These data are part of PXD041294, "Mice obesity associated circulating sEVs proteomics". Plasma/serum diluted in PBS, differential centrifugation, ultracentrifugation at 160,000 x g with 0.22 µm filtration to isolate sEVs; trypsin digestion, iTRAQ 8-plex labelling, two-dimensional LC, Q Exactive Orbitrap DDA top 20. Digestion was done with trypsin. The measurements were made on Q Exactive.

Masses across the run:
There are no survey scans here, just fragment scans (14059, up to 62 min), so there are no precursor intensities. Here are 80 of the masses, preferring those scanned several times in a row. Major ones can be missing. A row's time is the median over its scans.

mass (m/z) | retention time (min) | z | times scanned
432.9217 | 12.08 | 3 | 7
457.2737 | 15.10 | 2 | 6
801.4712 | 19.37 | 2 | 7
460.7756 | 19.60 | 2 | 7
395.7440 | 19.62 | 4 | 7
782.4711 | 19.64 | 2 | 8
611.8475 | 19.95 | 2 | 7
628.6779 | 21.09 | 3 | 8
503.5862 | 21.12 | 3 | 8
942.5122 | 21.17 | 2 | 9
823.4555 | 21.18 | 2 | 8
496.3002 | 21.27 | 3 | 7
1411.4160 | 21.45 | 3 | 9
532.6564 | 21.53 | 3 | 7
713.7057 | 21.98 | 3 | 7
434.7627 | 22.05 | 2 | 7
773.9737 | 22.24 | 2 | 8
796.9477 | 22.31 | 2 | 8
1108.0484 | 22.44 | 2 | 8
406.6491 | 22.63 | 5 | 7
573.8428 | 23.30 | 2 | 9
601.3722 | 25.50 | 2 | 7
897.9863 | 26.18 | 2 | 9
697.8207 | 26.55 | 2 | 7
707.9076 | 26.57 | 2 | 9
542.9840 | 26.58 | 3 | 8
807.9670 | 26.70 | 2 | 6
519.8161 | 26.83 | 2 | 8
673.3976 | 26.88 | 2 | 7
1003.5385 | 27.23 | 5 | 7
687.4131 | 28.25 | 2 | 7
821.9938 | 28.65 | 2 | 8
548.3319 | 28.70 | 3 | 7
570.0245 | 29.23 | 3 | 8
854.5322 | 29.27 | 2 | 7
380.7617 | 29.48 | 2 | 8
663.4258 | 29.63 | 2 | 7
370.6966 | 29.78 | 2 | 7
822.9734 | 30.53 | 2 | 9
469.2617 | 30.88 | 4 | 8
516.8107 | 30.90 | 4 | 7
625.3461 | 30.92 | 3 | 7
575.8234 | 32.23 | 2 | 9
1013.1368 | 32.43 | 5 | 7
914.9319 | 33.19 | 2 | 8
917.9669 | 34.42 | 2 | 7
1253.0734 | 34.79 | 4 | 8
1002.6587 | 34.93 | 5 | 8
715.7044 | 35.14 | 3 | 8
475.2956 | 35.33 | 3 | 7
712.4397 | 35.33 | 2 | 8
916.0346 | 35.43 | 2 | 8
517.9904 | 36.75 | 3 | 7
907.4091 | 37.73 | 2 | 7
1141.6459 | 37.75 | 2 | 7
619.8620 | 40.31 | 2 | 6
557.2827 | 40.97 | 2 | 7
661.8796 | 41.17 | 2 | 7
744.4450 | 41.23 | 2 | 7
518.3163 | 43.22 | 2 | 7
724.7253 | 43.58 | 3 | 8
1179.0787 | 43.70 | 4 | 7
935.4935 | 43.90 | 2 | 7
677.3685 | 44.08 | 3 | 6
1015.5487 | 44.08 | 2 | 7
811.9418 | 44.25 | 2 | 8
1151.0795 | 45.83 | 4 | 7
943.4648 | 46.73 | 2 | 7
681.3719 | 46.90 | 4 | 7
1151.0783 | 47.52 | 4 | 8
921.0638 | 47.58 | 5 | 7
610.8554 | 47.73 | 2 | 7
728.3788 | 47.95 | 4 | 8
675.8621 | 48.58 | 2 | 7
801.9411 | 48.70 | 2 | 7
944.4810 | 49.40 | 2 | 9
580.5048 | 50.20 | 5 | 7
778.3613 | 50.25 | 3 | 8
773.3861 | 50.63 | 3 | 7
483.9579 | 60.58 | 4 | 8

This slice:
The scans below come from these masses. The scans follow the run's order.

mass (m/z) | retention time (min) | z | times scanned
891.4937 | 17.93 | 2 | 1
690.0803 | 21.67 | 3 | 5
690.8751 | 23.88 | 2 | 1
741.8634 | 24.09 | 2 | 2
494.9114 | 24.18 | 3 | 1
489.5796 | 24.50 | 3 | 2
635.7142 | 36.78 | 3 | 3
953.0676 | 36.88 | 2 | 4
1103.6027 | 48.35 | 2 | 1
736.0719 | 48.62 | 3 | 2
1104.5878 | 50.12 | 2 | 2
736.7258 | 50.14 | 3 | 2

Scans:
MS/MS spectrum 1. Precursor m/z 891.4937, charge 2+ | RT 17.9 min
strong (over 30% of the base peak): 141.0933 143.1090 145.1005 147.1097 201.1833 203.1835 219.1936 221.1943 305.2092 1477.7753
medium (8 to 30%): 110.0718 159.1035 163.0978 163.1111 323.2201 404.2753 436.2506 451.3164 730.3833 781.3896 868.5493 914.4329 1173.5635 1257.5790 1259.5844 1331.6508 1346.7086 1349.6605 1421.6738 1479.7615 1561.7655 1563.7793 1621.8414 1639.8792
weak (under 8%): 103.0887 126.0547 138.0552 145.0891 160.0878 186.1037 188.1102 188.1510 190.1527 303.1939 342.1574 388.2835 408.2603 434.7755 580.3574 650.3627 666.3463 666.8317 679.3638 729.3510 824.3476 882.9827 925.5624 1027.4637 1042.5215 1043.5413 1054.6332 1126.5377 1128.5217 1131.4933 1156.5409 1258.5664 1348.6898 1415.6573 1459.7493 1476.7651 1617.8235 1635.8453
Fragment assignments:
451.3164 y1
580.3574 y2
729.3510 y3
914.4329 y5
436.2506 b1
868.5493 b2
925.5624 b3
1331.6508 b6
408.2603 a1
882.9827 parent-NH3^2+
305.2092 cleaved tag
Best match: [+304.2054]-MK[+304.2054]GQC[+45.9877]EK[+304.2054] (highly likely, 90%)

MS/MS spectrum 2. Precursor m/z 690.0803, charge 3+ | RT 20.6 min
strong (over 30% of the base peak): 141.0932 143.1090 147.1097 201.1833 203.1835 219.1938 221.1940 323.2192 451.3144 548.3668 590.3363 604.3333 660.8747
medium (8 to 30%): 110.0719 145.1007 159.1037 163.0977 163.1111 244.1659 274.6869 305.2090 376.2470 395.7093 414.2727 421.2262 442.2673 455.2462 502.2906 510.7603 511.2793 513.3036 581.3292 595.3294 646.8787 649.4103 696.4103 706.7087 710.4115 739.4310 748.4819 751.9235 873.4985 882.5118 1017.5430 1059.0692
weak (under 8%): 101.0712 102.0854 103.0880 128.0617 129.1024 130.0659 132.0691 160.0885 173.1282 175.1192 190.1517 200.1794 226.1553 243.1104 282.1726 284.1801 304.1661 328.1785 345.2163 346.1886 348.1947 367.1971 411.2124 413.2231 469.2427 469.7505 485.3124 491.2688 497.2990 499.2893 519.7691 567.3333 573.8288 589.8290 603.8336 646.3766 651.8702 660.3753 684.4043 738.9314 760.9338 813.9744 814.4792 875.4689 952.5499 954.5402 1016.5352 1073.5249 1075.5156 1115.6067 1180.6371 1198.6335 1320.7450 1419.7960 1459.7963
Fragment assignments: no ion series assigned
Best match: unknown

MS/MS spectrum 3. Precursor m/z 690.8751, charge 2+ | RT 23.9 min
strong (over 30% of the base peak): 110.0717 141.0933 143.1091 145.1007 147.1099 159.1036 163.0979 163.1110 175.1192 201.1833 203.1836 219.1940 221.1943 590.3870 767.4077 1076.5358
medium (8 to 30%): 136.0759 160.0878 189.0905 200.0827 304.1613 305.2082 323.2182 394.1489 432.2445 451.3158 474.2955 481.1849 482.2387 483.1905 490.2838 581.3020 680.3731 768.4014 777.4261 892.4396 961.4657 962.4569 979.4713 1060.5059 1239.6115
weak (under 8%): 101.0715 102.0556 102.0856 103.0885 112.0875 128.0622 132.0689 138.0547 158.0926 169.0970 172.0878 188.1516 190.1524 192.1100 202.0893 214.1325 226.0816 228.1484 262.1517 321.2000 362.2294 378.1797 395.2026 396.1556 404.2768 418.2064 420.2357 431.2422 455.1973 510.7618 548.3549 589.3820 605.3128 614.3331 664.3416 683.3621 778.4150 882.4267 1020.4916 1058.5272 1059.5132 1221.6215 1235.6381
Fragment assignments:
175.1192 y1
395.2026 y3
482.2387 y4
581.3020 y5
680.3731 y6
767.4077 y7
882.4267 y8
979.4713 y9
614.3331 b3
158.0926 y1-NH3
378.1797 y3-NH3
961.4657 y9-H2O
962.4569 y9-NH3
683.3621 b4-H2O
112.0875 immonium R-NH3
136.0759 immonium Y
Best match: [iTRAQ8plex]-PPDSVVSGYR (almost certain, 99%)

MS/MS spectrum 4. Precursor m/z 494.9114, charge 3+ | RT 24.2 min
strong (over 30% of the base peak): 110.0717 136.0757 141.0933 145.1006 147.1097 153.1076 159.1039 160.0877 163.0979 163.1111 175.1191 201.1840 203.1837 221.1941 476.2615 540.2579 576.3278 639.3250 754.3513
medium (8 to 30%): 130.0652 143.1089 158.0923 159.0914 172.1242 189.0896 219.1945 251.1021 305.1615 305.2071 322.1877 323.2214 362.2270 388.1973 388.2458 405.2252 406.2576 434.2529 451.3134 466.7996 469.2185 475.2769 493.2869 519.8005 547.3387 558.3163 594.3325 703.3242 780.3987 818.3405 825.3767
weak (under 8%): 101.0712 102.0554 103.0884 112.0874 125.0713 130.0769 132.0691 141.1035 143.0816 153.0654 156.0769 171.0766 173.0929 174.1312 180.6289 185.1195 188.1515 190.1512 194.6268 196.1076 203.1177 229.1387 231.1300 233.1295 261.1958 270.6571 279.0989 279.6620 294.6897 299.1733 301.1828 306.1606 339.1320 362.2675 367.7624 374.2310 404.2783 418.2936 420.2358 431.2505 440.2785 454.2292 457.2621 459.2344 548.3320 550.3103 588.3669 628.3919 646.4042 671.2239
Fragment assignments:
175.1191 y1
322.1877 y2
469.2185 y3
540.2579 y4
703.3242 y5
818.3405 y6
406.2576 b1
493.2869 b2
594.3325 b3
780.3987 b5
158.0923 y1-NH3
305.1615 y2-NH3
476.2615 y4-CH4SO
639.3250 y5-CH4SO
754.3513 y6-CH4SO
475.2769 b2-H2O
576.3278 b3-H2O
112.0874 immonium R-NH3
136.0757 immonium Y
Best match: [iTRAQ8plex]-TSTADYAM[Oxidation]FR (almost certain, 99%)

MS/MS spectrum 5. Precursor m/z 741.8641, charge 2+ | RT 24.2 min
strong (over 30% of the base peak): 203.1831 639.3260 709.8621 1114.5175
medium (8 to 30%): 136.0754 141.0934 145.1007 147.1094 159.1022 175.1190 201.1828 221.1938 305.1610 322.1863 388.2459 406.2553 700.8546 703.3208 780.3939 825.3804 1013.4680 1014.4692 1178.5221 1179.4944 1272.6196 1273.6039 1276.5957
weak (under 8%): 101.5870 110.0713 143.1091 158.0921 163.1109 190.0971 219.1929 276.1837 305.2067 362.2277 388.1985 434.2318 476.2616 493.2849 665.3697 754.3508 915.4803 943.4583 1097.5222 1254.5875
Same neutral mass as scan 4, in a different charge state and at about the same time. Shared peaks include that scan's b1, b2, b5, y1, y2 and y5.
Fragment assignments:
175.1190 y1
322.1863 y2
703.3208 y5
406.2553 b1
493.2849 b2
665.3697 b4
780.3939 b5
943.4583 b6
158.0921 y1-NH3
305.1610 y2-NH3
825.3804 y7-CH4SO
709.8621 parent-CH4SO^2+
136.0754 immonium Y
305.2067 cleaved tag
Best match: [iTRAQ8plex]-TSTADYAM[Oxidation]FR (almost certain, 99%)

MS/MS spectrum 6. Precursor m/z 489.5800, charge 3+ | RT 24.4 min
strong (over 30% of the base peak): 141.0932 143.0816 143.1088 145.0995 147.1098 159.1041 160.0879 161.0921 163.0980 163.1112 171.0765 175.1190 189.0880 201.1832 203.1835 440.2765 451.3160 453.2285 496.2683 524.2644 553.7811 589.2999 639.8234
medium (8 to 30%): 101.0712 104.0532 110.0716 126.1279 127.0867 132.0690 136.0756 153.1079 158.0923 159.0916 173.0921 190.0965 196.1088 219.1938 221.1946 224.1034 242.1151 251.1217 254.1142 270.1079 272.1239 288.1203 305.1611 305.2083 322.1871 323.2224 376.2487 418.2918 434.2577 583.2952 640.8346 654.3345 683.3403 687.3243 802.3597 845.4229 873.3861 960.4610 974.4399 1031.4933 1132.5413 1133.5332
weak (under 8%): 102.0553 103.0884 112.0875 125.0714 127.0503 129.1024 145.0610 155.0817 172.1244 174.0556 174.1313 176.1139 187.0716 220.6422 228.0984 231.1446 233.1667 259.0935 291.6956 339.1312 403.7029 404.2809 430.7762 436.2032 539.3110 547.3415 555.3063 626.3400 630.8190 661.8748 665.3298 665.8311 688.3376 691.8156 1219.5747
Compared with scan 4, this peptide measures about 15.99 Da lighter. Shared peaks include that scan's y1 and y2. Shifted by that mass: that scan's y3 to 453.2285, y4 to 524.2644, y5 to 687.3243, y6 to 802.3597.
Fragment assignments:
175.1190 y1
322.1871 y2
453.2285 y3
524.2644 y4
687.3243 y5
802.3597 y6
873.3861 y7
974.4399 y8
158.0923 y1-NH3
305.1611 y2-NH3
436.2032 y3-NH3
104.0532 immonium M
112.0875 immonium R-NH3
136.0756 immonium Y
Best match: [iTRAQ8plex]-TSTADYAMFR (highly likely, 90%)

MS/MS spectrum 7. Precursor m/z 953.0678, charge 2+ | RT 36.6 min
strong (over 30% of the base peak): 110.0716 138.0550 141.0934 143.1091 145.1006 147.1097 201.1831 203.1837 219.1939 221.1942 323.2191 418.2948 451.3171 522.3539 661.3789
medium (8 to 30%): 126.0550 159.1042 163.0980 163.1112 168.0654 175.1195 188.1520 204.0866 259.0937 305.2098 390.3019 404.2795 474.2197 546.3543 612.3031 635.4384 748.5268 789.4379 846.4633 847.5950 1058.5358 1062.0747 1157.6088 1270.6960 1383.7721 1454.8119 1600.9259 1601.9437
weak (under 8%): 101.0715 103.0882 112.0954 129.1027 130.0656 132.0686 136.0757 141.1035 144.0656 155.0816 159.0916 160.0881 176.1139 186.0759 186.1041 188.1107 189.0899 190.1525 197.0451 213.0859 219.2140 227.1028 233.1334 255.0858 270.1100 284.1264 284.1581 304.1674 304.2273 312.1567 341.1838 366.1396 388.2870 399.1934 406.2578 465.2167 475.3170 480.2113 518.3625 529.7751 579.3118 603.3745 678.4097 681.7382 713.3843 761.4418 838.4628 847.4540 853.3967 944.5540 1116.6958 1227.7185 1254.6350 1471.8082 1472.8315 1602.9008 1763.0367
Fragment assignments:
451.3171 y1
522.3539 y2
635.4384 y3
748.5268 y4
847.5950 y5
1116.6958 y8
418.2948 b1
546.3543 b2
661.3789 b3
789.4379 b4
846.4633 b5
1058.5358 b7
1157.6088 b8
1270.6960 b9
1383.7721 b10
1454.8119 b11
1227.7185 y9-NH3
390.3019 a1
518.3625 a2
761.4418 a4
944.5540 parent-NH3^2+
270.1100 internal-GPD
312.1567 internal-PDV
101.0715 immonium Q
305.2098 cleaved tag
Best match: [iTRAQ8plex]-LQDQGPDVLLAK[iTRAQ8plex] (almost certain, 99%)

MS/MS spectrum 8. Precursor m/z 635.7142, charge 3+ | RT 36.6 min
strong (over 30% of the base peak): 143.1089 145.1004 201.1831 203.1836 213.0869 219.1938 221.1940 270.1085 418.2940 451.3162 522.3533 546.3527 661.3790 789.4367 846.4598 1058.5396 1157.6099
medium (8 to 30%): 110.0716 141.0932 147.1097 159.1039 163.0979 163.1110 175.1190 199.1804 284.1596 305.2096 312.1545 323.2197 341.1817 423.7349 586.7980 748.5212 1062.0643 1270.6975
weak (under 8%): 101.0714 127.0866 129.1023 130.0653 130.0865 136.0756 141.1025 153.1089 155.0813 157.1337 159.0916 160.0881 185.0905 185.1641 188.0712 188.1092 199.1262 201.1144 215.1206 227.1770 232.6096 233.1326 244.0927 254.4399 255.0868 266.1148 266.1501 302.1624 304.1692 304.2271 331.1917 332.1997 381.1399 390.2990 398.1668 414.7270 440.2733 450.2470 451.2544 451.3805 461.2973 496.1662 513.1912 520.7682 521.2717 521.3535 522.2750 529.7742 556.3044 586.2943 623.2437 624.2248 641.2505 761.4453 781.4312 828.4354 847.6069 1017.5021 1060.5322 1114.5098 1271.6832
The same neutral mass as scan 7, in a different charge state and at about the same time. Shared peaks include that scan's b4, b5, b7, b8, b9, y1, y2 and y4.
Fragment assignments:
451.3162 y1
522.3533 y2
748.5212 y4
418.2940 b1
546.3527 b2
661.3790 b3
789.4367 b4
846.4598 b5
1058.5396 b7
1157.6099 b8
1270.6975 b9
390.2990 a1
761.4453 a4
127.0866 internal-GP-CO
155.0813 internal-GP
185.0905 internal-PD-CO
199.1804 internal-LL-CO
213.0869 internal-PD
227.1770 internal-LL
244.0927 internal-QD
270.1085 internal-GPD
312.1545 internal-PDV
398.1668 internal-DQGP
101.0714 immonium Q
305.2096 cleaved tag
Best match: [iTRAQ8plex]-LQDQGPDVLLAK[iTRAQ8plex] (almost certain, 99%)

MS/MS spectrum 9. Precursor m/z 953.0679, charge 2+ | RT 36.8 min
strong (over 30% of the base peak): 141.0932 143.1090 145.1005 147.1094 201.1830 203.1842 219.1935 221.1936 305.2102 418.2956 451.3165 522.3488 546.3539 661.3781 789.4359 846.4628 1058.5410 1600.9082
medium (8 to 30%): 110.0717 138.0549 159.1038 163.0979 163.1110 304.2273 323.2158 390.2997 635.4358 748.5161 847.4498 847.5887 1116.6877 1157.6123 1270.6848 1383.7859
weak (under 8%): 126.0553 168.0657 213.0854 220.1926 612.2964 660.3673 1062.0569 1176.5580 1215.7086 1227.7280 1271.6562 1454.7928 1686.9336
Same precursor as scan 7 and at about the same time. The peaks in common include that scan's b10, b11, y1, y2, y3, y4, y5 and y8.
Fragment assignments:
451.3165 y1
522.3488 y2
635.4358 y3
748.5161 y4
847.5887 y5
1116.6877 y8
418.2956 b1
546.3539 b2
661.3781 b3
789.4359 b4
846.4628 b5
1058.5410 b7
1157.6123 b8
1270.6848 b9
1383.7859 b10
1454.7928 b11
1227.7280 y9-NH3
390.2997 a1
213.0854 internal-PD
305.2102 cleaved tag
Best match: [iTRAQ8plex]-LQDQGPDVLLAK[iTRAQ8plex] (almost certain, 99%)

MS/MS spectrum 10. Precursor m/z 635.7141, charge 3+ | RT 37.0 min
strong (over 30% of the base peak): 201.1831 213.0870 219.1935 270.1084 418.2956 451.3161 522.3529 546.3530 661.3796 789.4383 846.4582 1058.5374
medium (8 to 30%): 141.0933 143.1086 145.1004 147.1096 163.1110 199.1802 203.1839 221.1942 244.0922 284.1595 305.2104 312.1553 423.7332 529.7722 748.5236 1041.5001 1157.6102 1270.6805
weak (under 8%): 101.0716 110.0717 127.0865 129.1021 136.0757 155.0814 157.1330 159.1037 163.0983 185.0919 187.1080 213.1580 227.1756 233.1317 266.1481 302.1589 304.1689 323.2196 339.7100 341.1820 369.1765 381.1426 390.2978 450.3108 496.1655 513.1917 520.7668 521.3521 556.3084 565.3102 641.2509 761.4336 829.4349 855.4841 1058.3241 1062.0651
The same precursor as scan 8 and at about the same time. Recurring here: that scan's b4, b5, b7, b8, b9, y1, y2 and y4.
Fragment assignments:
451.3161 y1
522.3529 y2
748.5236 y4
418.2956 b1
546.3530 b2
661.3796 b3
789.4383 b4
846.4582 b5
1058.5374 b7
1157.6102 b8
1270.6805 b9
829.4349 b5-NH3
390.2978 a1
127.0865 internal-GP-CO
155.0814 internal-GP
185.0919 internal-PD-CO
199.1802 internal-LL-CO
213.0870 internal-PD
213.1580 internal-VL
227.1756 internal-LL
244.0922 internal-QD
270.1084 internal-GPD
312.1553 internal-PDV
369.1765 internal-GPDV
101.0716 immonium Q
305.2104 cleaved tag
Best match: [iTRAQ8plex]-LQDQGPDVLLAK[iTRAQ8plex] (almost certain, 99%)

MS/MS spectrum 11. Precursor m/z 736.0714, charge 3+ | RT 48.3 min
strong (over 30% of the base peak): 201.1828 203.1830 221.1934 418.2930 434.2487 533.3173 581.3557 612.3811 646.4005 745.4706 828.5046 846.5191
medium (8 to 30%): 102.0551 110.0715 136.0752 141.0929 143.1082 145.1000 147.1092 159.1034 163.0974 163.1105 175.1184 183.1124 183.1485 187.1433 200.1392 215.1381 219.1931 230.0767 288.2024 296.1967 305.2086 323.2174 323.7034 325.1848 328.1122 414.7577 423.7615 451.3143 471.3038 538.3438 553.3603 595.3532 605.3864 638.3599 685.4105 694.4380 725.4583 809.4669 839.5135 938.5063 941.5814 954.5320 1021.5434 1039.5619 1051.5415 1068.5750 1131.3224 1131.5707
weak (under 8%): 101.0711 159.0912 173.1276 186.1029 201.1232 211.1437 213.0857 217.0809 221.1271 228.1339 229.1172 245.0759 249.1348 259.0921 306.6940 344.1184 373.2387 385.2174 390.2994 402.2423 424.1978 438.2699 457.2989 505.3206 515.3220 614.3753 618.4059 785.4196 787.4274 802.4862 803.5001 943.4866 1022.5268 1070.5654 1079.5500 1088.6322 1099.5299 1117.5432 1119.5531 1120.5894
Fragment assignments:
175.1184 y1
288.2024 y2
402.2423 y3
515.3220 y4
612.3811 y5
306.6940 y5^2+
725.4583 y6
839.5135 y7
954.5320 y8
1068.5750 y9
418.2930 b1
581.3557 b2
694.4380 b3
809.4669 b4
938.5063 b5
1039.5619 b6
385.2174 y3-NH3
595.3532 y5-NH3
1051.5415 y9-NH3
1021.5434 b6-H2O
390.2994 a1
553.3603 a2
325.1848 internal-NIP
344.1184 internal-NDN
438.2699 internal-NIPL
102.0551 immonium E
136.0752 immonium Y
305.2086 cleaved tag
Best match: [iTRAQ8plex]-LYIDETVNDNIPLNLR (almost certain, 99%)

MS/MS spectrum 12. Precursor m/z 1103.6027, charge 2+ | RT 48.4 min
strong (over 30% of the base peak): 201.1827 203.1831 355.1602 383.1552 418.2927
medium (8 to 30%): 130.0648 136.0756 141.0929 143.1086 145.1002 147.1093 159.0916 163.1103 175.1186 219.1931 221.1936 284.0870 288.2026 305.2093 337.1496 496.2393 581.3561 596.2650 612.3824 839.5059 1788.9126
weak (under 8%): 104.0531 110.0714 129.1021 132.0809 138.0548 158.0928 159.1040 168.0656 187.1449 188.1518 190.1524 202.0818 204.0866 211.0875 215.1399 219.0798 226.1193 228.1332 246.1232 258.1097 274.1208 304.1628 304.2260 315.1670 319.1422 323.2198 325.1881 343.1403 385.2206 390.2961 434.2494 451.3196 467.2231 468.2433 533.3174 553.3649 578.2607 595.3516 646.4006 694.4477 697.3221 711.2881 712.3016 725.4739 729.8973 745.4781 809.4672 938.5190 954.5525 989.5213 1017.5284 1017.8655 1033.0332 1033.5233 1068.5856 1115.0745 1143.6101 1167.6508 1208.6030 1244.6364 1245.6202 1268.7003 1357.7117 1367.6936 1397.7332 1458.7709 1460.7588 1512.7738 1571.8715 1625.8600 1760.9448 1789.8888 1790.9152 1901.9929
The same neutral mass as scan 11, at another charge and at about the same time. The peaks in common include scan 11's b5, y1, y2, y5, y6, y7, y8 and y9.
Fragment assignments:
175.1186 y1
288.2026 y2
612.3824 y5
725.4739 y6
839.5059 y7
954.5525 y8
1068.5856 y9
1167.6508 y10
1268.7003 y11
1397.7332 y12
1512.7738 y13
1625.8600 y14
1788.9126 y15
418.2927 b1
581.3561 b2
694.4477 b3
809.4672 b4
938.5190 b5
1367.6936 b9
158.0928 y1-NH3
385.2206 y3-NH3
595.3516 y5-NH3
1901.9929 b14-NH3
390.2961 a1
553.3649 a2
315.1670 internal-TVN
325.1881 internal-NIP
136.0756 immonium Y
Best match: [iTRAQ8plex]-LYIDETVNDNIPLNLR (almost certain, 99%)

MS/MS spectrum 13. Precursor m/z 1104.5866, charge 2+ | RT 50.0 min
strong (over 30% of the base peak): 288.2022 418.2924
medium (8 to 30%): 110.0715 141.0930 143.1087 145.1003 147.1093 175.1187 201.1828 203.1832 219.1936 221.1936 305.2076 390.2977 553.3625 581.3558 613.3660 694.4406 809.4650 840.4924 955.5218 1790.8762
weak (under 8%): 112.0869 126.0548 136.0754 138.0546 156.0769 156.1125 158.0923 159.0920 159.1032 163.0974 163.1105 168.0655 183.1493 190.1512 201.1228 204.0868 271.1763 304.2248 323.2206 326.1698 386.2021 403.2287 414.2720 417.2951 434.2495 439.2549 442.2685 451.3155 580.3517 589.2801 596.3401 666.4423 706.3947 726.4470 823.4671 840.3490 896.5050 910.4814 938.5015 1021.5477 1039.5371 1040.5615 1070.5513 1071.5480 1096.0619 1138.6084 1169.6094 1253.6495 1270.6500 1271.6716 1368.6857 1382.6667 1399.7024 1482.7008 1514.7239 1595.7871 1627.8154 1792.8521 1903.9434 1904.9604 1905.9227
Compared with scan 11, this peptide measures about 1.97 Da heavier. The peaks in common include that scan's b1, b2, b3, b4, b5, y1 and y2. Moved by the same mass: that scan's y9 to 1070.5513.
Fragment assignments:
175.1187 y1
288.2022 y2
403.2287 y3
613.3660 y5
726.4470 y6
840.4924 y7
955.5218 y8
1070.5513 y9
1169.6094 y10
1270.6500 y11
1399.7024 y12
1514.7239 y13
1627.8154 y14
1790.8762 y15
418.2924 b1
581.3558 b2
694.4406 b3
809.4650 b4
938.5015 b5
1039.5371 b6
1138.6084 b7
1253.6495 b8
1368.6857 b9
1482.7008 b10
1595.7871 b11
158.0923 y1-NH3
271.1763 y2-NH3
386.2021 y3-NH3
596.3401 y5-NH3
823.4671 y7-NH3
1382.6667 y12-NH3
1021.5477 b6-H2O
1903.9434 b14-NH3
390.2977 a1
553.3625 a2
666.4423 a3
1096.0619 parent-NH3^2+
201.1228 internal-TV
326.1698 internal-PLN[Deamidated]
439.2549 internal-IPLN[Deamidated]
112.0869 immonium R-NH3
136.0754 immonium Y
1071.5480 y9 M+1
1904.9604 b14-NH3 M+1
Best match: [iTRAQ8plex]-LYIDETVN[Deamidated]DNIPLN[Deamidated]LR (almost certain, 99%)

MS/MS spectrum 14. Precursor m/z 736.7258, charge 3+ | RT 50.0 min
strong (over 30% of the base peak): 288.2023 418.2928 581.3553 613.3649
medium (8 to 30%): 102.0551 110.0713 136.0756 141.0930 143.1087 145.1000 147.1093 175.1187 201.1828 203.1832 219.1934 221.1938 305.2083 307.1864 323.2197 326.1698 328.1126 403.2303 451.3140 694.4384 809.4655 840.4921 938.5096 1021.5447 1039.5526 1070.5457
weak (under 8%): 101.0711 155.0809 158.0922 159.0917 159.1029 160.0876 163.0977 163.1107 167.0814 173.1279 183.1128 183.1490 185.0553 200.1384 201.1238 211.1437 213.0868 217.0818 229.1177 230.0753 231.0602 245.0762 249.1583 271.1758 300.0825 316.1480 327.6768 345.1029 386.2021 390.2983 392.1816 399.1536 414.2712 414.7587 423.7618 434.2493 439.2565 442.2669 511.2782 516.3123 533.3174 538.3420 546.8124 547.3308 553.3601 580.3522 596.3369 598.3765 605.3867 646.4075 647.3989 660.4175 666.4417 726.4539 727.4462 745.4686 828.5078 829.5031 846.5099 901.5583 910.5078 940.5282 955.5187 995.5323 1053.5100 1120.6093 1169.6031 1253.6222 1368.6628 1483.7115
The same neutral mass as scan 13, in a different charge state and at about the same time. Shared peaks include that scan's y2, y3, y5, y6, y7, y8, y9 and y10.
Fragment assignments:
175.1187 y1
288.2023 y2
403.2303 y3
516.3123 y4
613.3649 y5
307.1864 y5^2+
726.4539 y6
840.4921 y7
955.5187 y8
1070.5457 y9
1169.6031 y10
418.2928 b1
581.3553 b2
694.4384 b3
809.4655 b4
938.5096 b5
1039.5526 b6
1368.6628 b9
158.0922 y1-NH3
271.1758 y2-NH3
386.2021 y3-NH3
596.3369 y5-NH3
1053.5100 y9-NH3
1253.6222 y11-NH3
1021.5447 b6-H2O
1120.6093 b7-H2O
390.2983 a1
553.3601 a2
666.4417 a3
173.1279 internal-TV-CO
183.1128 internal-TV-H2O
183.1490 internal-IP-CO
201.1238 internal-TV
211.1437 internal-IP
217.0818 internal-DE-CO
229.1177 internal-ID
230.0753 internal-DN
231.0602 internal-N[Deamidated]D
245.0762 internal-DE
316.1480 internal-TVN[Deamidated]
326.1698 internal-PLN[Deamidated]
345.1029 internal-N[Deamidated]DN
392.1816 internal-YID
439.2565 internal-IPLN[Deamidated]
102.0551 immonium E
136.0756 immonium Y
Best match: [iTRAQ8plex]-LYIDETVN[Deamidated]DNIPLN[Deamidated]LR (almost certain, 99%)

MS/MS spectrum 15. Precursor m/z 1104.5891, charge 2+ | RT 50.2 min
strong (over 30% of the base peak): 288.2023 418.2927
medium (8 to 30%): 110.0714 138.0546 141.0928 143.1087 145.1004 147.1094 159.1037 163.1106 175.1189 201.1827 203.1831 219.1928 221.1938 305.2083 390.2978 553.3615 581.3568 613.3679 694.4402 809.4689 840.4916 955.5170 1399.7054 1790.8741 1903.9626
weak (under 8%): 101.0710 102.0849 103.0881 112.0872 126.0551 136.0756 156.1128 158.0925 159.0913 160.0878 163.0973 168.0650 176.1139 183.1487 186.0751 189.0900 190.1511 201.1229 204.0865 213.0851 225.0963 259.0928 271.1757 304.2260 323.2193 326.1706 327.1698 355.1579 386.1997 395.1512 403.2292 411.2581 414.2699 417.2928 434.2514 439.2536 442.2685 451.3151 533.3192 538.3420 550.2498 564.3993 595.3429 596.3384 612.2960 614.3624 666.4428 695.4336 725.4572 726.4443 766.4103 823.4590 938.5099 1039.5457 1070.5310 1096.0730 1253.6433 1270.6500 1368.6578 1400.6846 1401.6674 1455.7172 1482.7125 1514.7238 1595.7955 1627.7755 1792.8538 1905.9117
Same precursor as scan 13 and at about the same time. Recurring here: scan 13's y6, y7, y8, y9, y11, y12, y13 and y15.
Fragment assignments:
175.1189 y1
288.2023 y2
403.2292 y3
613.3679 y5
726.4443 y6
840.4916 y7
955.5170 y8
1070.5310 y9
1270.6500 y11
1399.7054 y12
1514.7238 y13
1790.8741 y15
418.2927 b1
581.3568 b2
694.4402 b3
809.4689 b4
938.5099 b5
1039.5457 b6
1253.6433 b8
1368.6578 b9
1482.7125 b10
1595.7955 b11
158.0925 y1-NH3
271.1757 y2-NH3
386.1997 y3-NH3
596.3384 y5-NH3
823.4590 y7-NH3
1903.9626 b14-NH3
390.2978 a1
553.3615 a2
666.4428 a3
1096.0730 parent-NH3^2+
201.1229 internal-TV
326.1706 internal-PLN[Deamidated]
439.2536 internal-IPLN[Deamidated]
112.0872 immonium R-NH3
136.0756 immonium Y
305.2083 cleaved tag
Best match: [iTRAQ8plex]-LYIDETVN[Deamidated]DNIPLN[Deamidated]LR (almost certain, 99%)

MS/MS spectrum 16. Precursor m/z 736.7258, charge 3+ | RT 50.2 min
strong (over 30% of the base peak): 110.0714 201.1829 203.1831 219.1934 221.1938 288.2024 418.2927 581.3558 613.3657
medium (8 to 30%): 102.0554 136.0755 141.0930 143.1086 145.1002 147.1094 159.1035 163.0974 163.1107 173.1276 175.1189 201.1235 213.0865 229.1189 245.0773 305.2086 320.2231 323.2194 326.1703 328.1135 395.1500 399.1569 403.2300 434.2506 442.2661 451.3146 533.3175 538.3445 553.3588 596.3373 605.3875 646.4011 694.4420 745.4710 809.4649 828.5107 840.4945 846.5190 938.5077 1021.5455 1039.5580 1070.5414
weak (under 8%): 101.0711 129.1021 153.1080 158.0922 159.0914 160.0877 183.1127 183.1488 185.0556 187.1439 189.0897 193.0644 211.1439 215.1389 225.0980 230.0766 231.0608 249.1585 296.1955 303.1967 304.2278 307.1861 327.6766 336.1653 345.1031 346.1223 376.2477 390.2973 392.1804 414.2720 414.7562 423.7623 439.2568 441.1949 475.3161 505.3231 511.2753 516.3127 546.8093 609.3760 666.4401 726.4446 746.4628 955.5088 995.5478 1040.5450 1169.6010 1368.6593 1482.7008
Same precursor as scan 14 and at about the same time. Shared peaks include that scan's y4, y5, y5^2+, y6, y7, y8, y9 and y10.
Fragment assignments:
175.1189 y1
288.2024 y2
403.2300 y3
516.3127 y4
613.3657 y5
307.1861 y5^2+
726.4446 y6
840.4945 y7
955.5088 y8
1070.5414 y9
1169.6010 y10
418.2927 b1
581.3558 b2
694.4420 b3
809.4649 b4
938.5077 b5
1039.5580 b6
1368.6593 b9
1482.7008 b10
158.0922 y1-NH3
596.3373 y5-NH3
1021.5455 b6-H2O
390.2973 a1
553.3588 a2
666.4401 a3
173.1276 internal-TV-CO
183.1127 internal-TV-H2O
183.1488 internal-IP-CO
201.1235 internal-TV
211.1439 internal-IP
229.1189 internal-ID
230.0766 internal-DN
231.0608 internal-N[Deamidated]D
245.0773 internal-DE
326.1703 internal-PLN[Deamidated]
328.1135 internal-DET-H2O
345.1031 internal-N[Deamidated]DN
346.1223 internal-DET
392.1804 internal-YID
102.0554 immonium E
136.0755 immonium Y
305.2086 cleaved tag
Best match: [iTRAQ8plex]-LYIDETVN[Deamidated]DNIPLN[Deamidated]LR (almost certain, 99%)

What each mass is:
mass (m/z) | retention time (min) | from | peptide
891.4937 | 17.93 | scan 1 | [+304.2054]-MK[+304.2054]GQC[+45.9877]EK[+304.2054]
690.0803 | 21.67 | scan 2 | unknown
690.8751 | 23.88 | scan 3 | [iTRAQ8plex]-PPDSVVSGYR
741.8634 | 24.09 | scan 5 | [iTRAQ8plex]-TSTADYAM[Oxidation]FR
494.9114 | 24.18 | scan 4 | [iTRAQ8plex]-TSTADYAM[Oxidation]FR
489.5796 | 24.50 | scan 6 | [iTRAQ8plex]-TSTADYAMFR
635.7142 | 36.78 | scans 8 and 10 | [iTRAQ8plex]-LQDQGPDVLLAK[iTRAQ8plex]
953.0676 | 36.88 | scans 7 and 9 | [iTRAQ8plex]-LQDQGPDVLLAK[iTRAQ8plex]
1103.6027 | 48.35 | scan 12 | [iTRAQ8plex]-LYIDETVNDNIPLNLR
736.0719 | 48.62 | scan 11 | [iTRAQ8plex]-LYIDETVNDNIPLNLR
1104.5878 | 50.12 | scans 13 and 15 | [iTRAQ8plex]-LYIDETVN[Deamidated]DNIPLN[Deamidated]LR
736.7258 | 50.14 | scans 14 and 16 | [iTRAQ8plex]-LYIDETVN[Deamidated]DNIPLN[Deamidated]LR